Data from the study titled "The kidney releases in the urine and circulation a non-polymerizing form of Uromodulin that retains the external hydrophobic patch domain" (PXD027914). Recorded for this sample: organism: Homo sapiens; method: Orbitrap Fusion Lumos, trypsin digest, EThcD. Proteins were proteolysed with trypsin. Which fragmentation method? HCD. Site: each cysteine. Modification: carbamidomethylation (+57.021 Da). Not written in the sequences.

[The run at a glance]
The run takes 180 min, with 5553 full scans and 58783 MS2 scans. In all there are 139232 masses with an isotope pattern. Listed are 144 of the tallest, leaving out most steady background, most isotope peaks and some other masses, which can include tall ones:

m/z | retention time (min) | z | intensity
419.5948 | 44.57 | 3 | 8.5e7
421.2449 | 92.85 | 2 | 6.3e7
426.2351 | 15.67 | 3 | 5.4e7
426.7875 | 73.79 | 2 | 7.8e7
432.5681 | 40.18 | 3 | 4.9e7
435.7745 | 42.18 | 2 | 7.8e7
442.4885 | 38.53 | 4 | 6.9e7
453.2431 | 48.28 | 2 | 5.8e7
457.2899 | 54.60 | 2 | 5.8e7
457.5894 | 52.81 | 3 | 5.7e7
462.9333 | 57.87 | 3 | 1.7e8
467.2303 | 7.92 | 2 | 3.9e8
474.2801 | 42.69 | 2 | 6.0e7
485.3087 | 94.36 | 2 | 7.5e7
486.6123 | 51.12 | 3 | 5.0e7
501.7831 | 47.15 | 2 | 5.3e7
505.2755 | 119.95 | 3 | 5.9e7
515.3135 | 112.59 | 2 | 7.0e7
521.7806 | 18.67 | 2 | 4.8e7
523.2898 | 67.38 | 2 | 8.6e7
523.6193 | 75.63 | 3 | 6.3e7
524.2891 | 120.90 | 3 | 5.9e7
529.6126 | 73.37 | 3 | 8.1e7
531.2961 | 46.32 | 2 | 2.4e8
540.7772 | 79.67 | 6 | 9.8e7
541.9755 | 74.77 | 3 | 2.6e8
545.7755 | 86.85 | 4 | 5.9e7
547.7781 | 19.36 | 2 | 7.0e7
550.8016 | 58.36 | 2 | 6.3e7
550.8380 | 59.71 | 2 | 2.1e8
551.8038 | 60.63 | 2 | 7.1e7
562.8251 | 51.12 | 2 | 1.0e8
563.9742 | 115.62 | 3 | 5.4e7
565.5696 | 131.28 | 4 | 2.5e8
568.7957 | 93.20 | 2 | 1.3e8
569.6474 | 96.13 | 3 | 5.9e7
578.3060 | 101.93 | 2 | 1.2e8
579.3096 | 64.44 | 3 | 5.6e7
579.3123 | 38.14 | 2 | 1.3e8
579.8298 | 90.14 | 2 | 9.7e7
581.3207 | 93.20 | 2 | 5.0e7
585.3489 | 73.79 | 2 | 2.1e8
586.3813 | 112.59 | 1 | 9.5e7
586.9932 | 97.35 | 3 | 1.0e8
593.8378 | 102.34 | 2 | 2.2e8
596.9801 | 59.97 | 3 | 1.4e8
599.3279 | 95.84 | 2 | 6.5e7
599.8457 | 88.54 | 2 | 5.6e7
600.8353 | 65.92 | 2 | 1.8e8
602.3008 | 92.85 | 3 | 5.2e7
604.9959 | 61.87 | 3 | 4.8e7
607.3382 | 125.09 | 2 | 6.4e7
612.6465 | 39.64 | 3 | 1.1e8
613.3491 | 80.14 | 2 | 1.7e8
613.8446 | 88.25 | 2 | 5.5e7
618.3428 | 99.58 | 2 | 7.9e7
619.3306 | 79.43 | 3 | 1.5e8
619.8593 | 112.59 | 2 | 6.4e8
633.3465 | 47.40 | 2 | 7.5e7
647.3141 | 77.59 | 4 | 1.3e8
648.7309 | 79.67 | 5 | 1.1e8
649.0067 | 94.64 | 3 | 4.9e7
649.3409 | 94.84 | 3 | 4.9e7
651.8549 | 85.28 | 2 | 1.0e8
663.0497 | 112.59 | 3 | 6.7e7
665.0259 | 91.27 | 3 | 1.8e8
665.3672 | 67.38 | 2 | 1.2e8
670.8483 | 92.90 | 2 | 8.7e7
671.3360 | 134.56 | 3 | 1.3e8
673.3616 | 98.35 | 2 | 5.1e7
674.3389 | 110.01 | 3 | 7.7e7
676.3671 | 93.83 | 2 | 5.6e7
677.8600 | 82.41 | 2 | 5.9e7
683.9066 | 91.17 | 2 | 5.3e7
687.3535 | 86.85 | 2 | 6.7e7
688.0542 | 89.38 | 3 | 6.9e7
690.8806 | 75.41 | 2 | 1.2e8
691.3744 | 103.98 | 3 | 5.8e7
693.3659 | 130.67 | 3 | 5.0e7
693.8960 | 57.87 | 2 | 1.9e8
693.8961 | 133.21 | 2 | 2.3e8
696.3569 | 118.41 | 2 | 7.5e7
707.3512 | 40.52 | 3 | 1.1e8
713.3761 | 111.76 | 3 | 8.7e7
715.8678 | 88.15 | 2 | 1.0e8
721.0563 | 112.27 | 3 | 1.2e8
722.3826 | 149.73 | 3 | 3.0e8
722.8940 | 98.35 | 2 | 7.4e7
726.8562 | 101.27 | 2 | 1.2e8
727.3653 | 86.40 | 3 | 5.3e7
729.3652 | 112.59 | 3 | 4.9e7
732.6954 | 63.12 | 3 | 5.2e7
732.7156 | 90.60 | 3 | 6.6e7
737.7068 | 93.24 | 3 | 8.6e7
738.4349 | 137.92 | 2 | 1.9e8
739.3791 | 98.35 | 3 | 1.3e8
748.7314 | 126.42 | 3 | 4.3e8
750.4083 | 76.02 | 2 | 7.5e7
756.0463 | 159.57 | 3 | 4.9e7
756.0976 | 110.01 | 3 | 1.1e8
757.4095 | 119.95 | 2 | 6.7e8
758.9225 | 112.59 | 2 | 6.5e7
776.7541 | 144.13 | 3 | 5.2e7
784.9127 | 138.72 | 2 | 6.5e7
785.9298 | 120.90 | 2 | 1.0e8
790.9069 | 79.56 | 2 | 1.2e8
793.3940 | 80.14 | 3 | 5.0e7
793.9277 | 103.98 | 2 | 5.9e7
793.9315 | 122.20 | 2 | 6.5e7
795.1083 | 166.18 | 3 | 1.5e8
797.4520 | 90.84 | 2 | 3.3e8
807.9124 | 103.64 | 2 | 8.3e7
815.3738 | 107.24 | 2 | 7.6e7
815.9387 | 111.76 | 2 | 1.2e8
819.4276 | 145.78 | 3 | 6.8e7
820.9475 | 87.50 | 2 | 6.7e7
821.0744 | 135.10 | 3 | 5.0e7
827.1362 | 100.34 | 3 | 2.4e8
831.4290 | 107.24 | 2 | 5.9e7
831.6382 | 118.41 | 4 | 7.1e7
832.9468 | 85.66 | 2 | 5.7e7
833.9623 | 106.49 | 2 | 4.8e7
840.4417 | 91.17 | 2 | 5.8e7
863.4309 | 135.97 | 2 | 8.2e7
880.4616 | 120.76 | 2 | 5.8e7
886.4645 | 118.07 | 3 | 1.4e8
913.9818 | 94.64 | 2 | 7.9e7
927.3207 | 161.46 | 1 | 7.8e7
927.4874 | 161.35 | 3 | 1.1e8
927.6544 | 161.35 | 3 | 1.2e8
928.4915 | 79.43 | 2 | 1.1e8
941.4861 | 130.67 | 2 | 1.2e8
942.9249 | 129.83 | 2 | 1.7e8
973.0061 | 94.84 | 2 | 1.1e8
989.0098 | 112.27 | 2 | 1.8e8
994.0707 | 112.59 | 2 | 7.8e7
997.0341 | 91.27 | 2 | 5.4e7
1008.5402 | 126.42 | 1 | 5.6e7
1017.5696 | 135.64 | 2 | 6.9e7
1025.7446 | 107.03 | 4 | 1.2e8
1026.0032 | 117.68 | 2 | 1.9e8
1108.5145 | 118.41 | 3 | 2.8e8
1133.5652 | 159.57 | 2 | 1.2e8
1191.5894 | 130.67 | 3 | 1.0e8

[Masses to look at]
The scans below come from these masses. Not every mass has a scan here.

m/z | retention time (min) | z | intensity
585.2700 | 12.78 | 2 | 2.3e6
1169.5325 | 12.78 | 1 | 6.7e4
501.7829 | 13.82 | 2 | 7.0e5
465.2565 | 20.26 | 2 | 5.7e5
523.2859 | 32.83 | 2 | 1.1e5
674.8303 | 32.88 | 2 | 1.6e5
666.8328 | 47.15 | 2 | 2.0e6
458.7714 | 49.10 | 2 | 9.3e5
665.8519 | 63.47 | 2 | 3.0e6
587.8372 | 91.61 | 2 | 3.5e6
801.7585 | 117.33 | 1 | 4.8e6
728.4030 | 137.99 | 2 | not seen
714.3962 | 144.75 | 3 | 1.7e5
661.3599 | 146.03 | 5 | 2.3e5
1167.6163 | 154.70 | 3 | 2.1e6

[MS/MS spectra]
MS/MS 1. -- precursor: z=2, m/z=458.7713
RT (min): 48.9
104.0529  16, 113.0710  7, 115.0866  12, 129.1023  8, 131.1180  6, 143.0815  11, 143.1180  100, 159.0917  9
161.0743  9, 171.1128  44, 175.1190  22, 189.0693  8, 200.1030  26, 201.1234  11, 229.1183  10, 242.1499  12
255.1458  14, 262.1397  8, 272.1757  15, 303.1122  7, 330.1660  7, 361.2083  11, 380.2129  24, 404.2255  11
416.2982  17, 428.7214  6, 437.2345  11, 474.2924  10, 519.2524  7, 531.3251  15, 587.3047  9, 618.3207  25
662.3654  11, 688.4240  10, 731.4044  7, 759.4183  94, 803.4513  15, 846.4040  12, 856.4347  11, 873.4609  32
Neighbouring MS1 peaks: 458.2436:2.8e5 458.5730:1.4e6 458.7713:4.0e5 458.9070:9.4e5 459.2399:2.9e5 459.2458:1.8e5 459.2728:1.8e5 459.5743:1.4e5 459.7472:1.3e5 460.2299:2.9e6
Assigned peaks: y2 +DK = 262.1397, y3 +V = 361.2083, y4 +I = 474.2924, y6 +TL = 688.4240, y7 +D = 803.4513, b2 +ID = 229.1183, b3 +T = 330.1660, y1-H2O = 129.1023, a2 = 201.1234
Proposed peptides:
1. IDTLIVDK: 0.90
Looks chimeric with: AVAAGMNPMDLKR [z=3] - b2 = 171.1128, y1 = 175.1190, b3 = 242.1499, y3 = 416.2982, y4 = 531.3251, y5 = 662.3654, y6 = 759.4183, y7 = 873.4609

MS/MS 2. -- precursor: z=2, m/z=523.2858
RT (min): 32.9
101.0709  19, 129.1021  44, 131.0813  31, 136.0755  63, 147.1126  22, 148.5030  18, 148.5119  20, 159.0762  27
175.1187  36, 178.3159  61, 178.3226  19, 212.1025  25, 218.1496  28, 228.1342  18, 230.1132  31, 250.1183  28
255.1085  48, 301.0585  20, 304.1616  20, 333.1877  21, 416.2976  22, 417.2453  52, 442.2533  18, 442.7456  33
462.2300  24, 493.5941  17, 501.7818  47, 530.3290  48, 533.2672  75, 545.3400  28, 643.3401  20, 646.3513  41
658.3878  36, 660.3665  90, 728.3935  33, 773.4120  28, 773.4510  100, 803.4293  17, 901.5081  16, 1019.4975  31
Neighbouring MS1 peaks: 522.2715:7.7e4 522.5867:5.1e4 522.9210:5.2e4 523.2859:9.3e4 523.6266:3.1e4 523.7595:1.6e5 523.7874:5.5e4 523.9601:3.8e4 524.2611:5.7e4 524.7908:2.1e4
Assigned peaks: y1 +K = 147.1126, y3 +IR = 416.2976, y4 +E = 545.3400, y5 +D = 660.3665, y6 +L = 773.4510, y7 +Q = 901.5081, y1-H2O = 129.1021, y5-NH3 = 643.3401, y7-H2O 2+ = 442.2533, y7-NH3 2+ = 442.7456, b2-H2O = 255.1085, imm(Q) = 101.0709
Proposed peptides:
1. [Carbamyl]-TQLDEIRK: 0.90

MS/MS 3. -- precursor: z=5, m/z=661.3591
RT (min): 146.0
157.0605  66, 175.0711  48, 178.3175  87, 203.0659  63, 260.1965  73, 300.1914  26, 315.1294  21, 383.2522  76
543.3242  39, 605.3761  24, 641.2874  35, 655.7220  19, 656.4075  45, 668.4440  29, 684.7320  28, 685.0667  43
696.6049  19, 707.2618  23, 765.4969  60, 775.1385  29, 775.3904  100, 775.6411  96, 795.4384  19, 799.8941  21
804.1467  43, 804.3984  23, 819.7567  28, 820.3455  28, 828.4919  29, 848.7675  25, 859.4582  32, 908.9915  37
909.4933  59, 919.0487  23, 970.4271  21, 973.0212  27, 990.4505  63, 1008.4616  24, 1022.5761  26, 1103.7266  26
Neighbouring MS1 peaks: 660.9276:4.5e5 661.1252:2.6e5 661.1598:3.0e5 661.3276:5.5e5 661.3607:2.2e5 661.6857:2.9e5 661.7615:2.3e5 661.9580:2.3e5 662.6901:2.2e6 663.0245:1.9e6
Assigned peaks: y6 = 668.4440, y7 +P = 765.4969, y7 2+ = 383.2522, y10 +PIK = 1103.7266, y16 2+ = 919.0487, y18 3+ +GA = 655.7220, y19 3+ +S = 684.7320, b9 = 1008.4616, b6-H2O = 707.2618, b7-H2O = 820.3455, b9-H2O = 990.4505, b18-H2O 2+ = 970.4271, y19 3+ M+1 = 685.0667
Proposed peptides:
1. EDDLDHILGLESGADDYVIKPIKPPVLLAR via the M+1 peak: 0.60

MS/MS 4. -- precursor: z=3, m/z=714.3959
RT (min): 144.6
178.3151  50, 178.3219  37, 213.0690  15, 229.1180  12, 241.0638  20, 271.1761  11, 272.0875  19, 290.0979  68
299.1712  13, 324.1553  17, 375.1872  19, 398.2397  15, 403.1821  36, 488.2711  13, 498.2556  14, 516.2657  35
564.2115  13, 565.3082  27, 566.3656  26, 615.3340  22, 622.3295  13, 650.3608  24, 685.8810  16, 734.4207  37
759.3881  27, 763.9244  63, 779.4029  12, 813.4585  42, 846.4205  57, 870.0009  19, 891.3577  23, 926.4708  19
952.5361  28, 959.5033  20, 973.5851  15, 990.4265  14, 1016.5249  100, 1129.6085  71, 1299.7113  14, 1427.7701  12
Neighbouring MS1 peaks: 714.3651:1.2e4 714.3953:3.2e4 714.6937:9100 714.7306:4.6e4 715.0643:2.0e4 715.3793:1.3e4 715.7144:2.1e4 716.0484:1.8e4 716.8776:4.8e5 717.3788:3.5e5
Assigned peaks: y6 = 622.3295, y7 +H = 759.3881, y8 +S = 846.4205, y9 +L = 959.5033, y10 +G = 1016.5249, y11 +L = 1129.6085, y11 2+ = 565.3082, y13 +GI = 1299.7113, y13 2+ = 650.3608, y14 2+ +A = 685.8810, y15 +G = 1427.7701, y16 2+ +V = 763.9244, y17 2+ +V = 813.4585, y18 2+ +L = 870.0009, b3 +SSD = 290.0979, b4 +L = 403.1821, b5 +L = 516.2657, b6 +V = 615.3340, b3-H2O = 272.0875, b5-H2O = 498.2556, a4 = 375.1872, a5 = 488.2711, int. DL = 229.1180, int. GAGI = 299.1712
Proposed peptides:
1. SSDLLVVGAGILGLSHAYAAAR: 0.99

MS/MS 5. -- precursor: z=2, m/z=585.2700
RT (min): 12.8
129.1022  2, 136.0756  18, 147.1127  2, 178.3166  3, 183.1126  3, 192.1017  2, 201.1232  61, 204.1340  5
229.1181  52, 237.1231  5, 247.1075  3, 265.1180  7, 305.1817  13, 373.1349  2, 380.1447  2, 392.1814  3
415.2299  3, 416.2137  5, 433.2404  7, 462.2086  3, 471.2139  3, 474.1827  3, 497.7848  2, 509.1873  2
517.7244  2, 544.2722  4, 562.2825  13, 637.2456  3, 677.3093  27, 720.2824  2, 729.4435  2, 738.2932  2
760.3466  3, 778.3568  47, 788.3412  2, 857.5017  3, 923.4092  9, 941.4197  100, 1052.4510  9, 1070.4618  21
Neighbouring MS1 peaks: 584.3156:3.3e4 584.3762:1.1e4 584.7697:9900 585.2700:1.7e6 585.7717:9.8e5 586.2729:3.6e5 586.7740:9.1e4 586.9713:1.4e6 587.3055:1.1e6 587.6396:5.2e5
Assigned peaks: y1 +K = 147.1127, y2 +G = 204.1340, y3 +T = 305.1817, y4 +Q = 433.2404, y5 +E = 562.2825, y6 +D = 677.3093, y7 +T = 778.3568, y8 +Y = 941.4197, y8 2+ = 471.2139, y9 +E = 1070.4618, b2 +VE = 229.1181, b3 +Y = 392.1814, y1-H2O = 129.1022, y4-H2O = 415.2299, y4-NH3 = 416.2137, y5-H2O = 544.2722, y7-H2O = 760.3466, y8-H2O = 923.4092, y8-H2O 2+ = 462.2086, y9-H2O = 1052.4510, a2 = 201.1232, int. YT-CO = 237.1231, int. YT-H2O = 247.1075, int. YT = 265.1180, int. DEQ = 373.1349, int. YTD = 380.1447, int. TDEQ = 474.1827, int. EYTD = 509.1873, imm(Y) = 136.0756
Proposed peptides:
1. VEYTDEQTGK: 0.99

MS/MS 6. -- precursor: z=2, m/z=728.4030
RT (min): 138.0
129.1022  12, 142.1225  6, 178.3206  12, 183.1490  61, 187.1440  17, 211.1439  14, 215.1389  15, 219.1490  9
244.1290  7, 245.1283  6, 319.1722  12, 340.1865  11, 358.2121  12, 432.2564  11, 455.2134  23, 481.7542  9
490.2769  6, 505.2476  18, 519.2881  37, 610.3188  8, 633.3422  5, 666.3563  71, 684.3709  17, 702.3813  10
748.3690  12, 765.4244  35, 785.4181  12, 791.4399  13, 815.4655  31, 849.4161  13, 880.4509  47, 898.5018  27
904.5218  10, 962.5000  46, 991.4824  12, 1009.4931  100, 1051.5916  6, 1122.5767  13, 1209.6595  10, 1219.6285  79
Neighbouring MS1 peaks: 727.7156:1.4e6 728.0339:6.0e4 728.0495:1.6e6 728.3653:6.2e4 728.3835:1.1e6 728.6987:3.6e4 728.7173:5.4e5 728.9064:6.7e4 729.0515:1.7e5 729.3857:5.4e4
Assigned peaks: y4 = 490.2769, y7 +STI = 791.4399, y8 +L = 904.5218, y9 +F = 1051.5916, y11 +GT = 1209.6595, a2 = 219.1490
Proposed peptides:
1. FVGTFLSTIPFAR: 0.90

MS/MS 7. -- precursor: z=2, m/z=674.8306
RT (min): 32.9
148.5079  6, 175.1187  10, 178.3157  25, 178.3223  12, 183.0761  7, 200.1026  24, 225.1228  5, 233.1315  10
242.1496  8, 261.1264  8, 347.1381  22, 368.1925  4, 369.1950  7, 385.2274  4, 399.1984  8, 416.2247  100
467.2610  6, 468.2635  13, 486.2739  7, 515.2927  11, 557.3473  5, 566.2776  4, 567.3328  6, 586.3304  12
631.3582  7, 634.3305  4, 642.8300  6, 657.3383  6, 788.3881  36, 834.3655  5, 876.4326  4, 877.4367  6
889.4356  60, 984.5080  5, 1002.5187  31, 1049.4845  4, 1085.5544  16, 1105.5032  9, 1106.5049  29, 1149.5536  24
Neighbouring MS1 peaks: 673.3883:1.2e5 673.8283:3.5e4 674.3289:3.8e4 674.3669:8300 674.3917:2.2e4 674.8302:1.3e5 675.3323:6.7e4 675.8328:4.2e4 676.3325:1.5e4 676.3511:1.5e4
Assigned peaks: y1 +R = 175.1187, y4 +PGS = 416.2247, y5 +V = 515.2927, y6 +A = 586.3304, y8 +DS = 788.3881, y9 +T = 889.4356, y10 +L = 1002.5187, y11 +M[Oxidation] = 1149.5536, b2 +AQ = 200.1026, b3 +M[Oxidation] = 347.1381, b8 = 834.3655, y4-NH3 = 399.1984, y10-H2O = 984.5080, y11-CH4SO = 1085.5544, y11-H2O 2+ = 566.2776, b2-NH3 = 183.0761, p-CH4SO 2+ = 642.8300, int. M[Oxidation]L-CO = 233.1315, int. M[Oxidation]L = 261.1264
Proposed peptides:
1. AQM[Oxidation]LTDSAVPGSR: 0.99

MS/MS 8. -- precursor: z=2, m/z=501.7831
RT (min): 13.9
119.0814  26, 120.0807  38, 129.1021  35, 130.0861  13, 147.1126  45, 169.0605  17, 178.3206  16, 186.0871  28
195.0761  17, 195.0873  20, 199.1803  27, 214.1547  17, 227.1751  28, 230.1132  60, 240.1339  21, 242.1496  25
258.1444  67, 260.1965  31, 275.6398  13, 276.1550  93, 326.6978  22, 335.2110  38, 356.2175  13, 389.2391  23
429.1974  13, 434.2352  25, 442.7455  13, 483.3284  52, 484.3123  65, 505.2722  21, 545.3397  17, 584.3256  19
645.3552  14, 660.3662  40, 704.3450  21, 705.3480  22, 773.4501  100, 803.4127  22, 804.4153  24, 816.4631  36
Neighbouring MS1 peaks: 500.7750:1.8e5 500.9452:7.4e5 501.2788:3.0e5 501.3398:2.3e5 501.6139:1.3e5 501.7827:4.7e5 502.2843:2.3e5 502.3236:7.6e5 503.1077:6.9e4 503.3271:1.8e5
Compared with scan 2, the neutral mass is about 43.01 Da lighter. Shared peaks include scan 2's y1, y4, y5 and y6.
Assigned peaks: y1 +K = 147.1126, y4 +EIR = 545.3397, y5 +D = 660.3662, y6 +L = 773.4501, b2 +TQ = 230.1132, y1-H2O = 129.1021, y1-NH3 = 130.0861, y7-NH3 2+ = 442.7455
Proposed peptides:
1. TQLDEIRK: 0.98

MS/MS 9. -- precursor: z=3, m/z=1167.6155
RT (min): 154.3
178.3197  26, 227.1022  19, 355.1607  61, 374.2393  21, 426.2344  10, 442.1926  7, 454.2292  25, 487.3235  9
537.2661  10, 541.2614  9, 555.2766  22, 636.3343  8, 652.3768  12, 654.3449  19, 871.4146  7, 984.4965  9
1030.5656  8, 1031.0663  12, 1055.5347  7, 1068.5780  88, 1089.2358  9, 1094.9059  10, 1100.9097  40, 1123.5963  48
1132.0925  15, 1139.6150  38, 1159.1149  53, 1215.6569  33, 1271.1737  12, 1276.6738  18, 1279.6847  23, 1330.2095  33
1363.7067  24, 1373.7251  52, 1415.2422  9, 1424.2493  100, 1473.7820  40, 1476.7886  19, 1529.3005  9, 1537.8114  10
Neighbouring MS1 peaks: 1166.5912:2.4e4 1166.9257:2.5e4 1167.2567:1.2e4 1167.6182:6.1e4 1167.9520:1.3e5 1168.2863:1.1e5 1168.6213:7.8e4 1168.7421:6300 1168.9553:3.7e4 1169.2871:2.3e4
Assigned peaks: none made
Proposed peptides: unknown

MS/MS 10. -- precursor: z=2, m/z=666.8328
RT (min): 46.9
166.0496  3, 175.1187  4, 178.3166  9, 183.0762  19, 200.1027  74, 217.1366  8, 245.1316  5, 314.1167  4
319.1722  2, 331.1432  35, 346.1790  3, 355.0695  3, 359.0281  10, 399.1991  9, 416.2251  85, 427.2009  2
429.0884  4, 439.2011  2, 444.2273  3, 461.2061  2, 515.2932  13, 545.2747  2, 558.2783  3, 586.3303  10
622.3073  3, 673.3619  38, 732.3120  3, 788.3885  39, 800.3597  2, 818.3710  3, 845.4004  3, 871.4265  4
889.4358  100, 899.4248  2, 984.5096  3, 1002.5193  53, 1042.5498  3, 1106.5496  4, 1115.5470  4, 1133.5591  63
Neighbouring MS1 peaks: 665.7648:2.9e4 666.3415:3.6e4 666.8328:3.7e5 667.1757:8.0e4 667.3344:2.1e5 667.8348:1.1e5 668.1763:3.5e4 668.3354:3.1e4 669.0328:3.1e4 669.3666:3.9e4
Compared with scan 7, the neutral mass is about 16.00 Da lighter. The peaks in common include scan 7's b2, y1, y4, y5, y6, y8, y9 and y10. Shifted by that mass: that scan's b3 to 331.1432, b8 to 818.3710, y11 to 1133.5591.
Assigned peaks: y1 +R = 175.1187, y3 +GS = 319.1722, y4 +P = 416.2251, y5 +V = 515.2932, y6 +A = 586.3303, y7 +S = 673.3619, y8 +D = 788.3885, y9 +T = 889.4358, y10 +L = 1002.5193, y11 +M = 1133.5591, b2 +AQ = 200.1027, b3 +M = 331.1432, b4 +L = 444.2273, b5 +T = 545.2747, b8 +DSA = 818.3710, y4-NH3 = 399.1991, y9-H2O = 871.4265, y10-H2O = 984.5096, y11-H2O = 1115.5470, y11-H2O 2+ = 558.2783, y12-H2O 2+ = 622.3073, b2-NH3 = 183.0762, b3-NH3 = 314.1167, b4-NH3 = 427.2009, b8-H2O = 800.3597, b9-H2O = 899.4248, int. ML-CO = 217.1366, int. ML = 245.1316, int. MLT = 346.1790, int. MLTD = 461.2061
Proposed peptides:
1. AQMLTDSAVPGSR: 0.99

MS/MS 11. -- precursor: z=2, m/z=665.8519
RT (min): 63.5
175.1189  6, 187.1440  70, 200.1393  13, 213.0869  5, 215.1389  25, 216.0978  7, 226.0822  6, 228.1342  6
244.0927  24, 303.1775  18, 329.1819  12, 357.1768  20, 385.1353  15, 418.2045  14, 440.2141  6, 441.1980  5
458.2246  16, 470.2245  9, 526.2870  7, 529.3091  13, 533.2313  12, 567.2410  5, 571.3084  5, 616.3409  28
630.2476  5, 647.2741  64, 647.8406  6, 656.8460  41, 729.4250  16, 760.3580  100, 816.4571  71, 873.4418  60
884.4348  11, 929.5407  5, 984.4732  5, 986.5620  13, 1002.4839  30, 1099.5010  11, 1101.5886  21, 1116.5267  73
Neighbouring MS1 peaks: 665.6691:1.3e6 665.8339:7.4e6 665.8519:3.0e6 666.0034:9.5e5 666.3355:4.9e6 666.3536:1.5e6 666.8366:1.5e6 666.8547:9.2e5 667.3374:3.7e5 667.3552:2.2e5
Assigned peaks: y1 +R = 175.1189, y5 = 529.3091, y6 +S = 616.3409, y7 +L = 729.4250, y8 +S = 816.4571, y9 +I = 929.5407, y10 +G = 986.5620, y11 +D = 1101.5886, b2-NH3 = 213.0869, b4-NH3 = 385.1353, p-H2O 2+ = 656.8460
Proposed peptides:
1. QTDGISLSGPSIR: 0.99
Looks chimeric with: TLNELLNDDAGR [z=2] - b2 = 215.1389, y3 = 303.1775, b3 = 329.1819, y4 = 418.2045, b4 = 458.2246, y5 = 533.2313, b5 = 571.3084, y6 = 647.2741, y7 = 760.3580, y8 = 873.4418, y9 = 1002.4839, y10 = 1116.5267

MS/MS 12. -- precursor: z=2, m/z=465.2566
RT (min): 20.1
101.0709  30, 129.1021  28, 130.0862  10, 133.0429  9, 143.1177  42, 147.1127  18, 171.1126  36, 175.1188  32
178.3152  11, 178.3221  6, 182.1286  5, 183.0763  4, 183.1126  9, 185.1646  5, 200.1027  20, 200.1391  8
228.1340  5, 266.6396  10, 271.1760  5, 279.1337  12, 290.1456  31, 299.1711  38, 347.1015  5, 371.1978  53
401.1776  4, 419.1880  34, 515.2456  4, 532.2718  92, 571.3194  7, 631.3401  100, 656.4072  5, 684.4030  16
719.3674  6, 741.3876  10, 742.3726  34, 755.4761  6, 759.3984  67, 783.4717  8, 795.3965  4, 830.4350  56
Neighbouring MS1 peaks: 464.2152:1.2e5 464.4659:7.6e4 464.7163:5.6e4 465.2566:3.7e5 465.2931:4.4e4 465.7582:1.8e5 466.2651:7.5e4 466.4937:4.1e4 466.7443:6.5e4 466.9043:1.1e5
Assigned peaks: y1 +R = 175.1188, y2 +D = 290.1456, y3 +E = 419.1880, y4 +L = 532.2718, y4 2+ = 266.6396, y5 +V = 631.3401, y6 +Q = 759.3984, y7 +A = 830.4350, b2 +VA = 171.1126, b3 +Q = 299.1711, y3-H2O = 401.1776, y4-NH3 = 515.2456, y6-H2O = 741.3876, y6-NH3 = 742.3726, y6-H2O 2+ = 371.1978, a2 = 143.1177, a3 = 271.1760, int. AQ = 200.1027, int. QV-CO = 200.1391, int. QV = 228.1340, imm(Q) = 101.0709
Proposed peptides:
1. VAQVLEDR: 0.99

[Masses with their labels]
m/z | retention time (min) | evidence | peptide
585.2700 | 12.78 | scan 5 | VEYTDEQTGK
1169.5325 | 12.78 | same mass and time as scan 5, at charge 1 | VEYTDEQTGK
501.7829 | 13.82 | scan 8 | TQLDEIRK
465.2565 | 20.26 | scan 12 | VAQVLEDR
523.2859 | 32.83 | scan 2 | [Carbamyl]-TQLDEIRK
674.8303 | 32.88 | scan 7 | AQM[Oxidation]LTDSAVPGSR
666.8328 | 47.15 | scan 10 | AQMLTDSAVPGSR
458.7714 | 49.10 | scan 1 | IDTLIVDK
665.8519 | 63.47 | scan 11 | QTDGISLSGPSIR
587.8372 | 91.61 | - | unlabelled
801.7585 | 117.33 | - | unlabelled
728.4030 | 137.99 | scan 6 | FVGTFLSTIPFAR
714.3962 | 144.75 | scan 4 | SSDLLVVGAGILGLSHAYAAAR
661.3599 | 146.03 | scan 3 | EDDLDHILGLESGADDYVIKPIKPPVLLAR via the M+1 peak (uncertain)
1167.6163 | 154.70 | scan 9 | unlabelled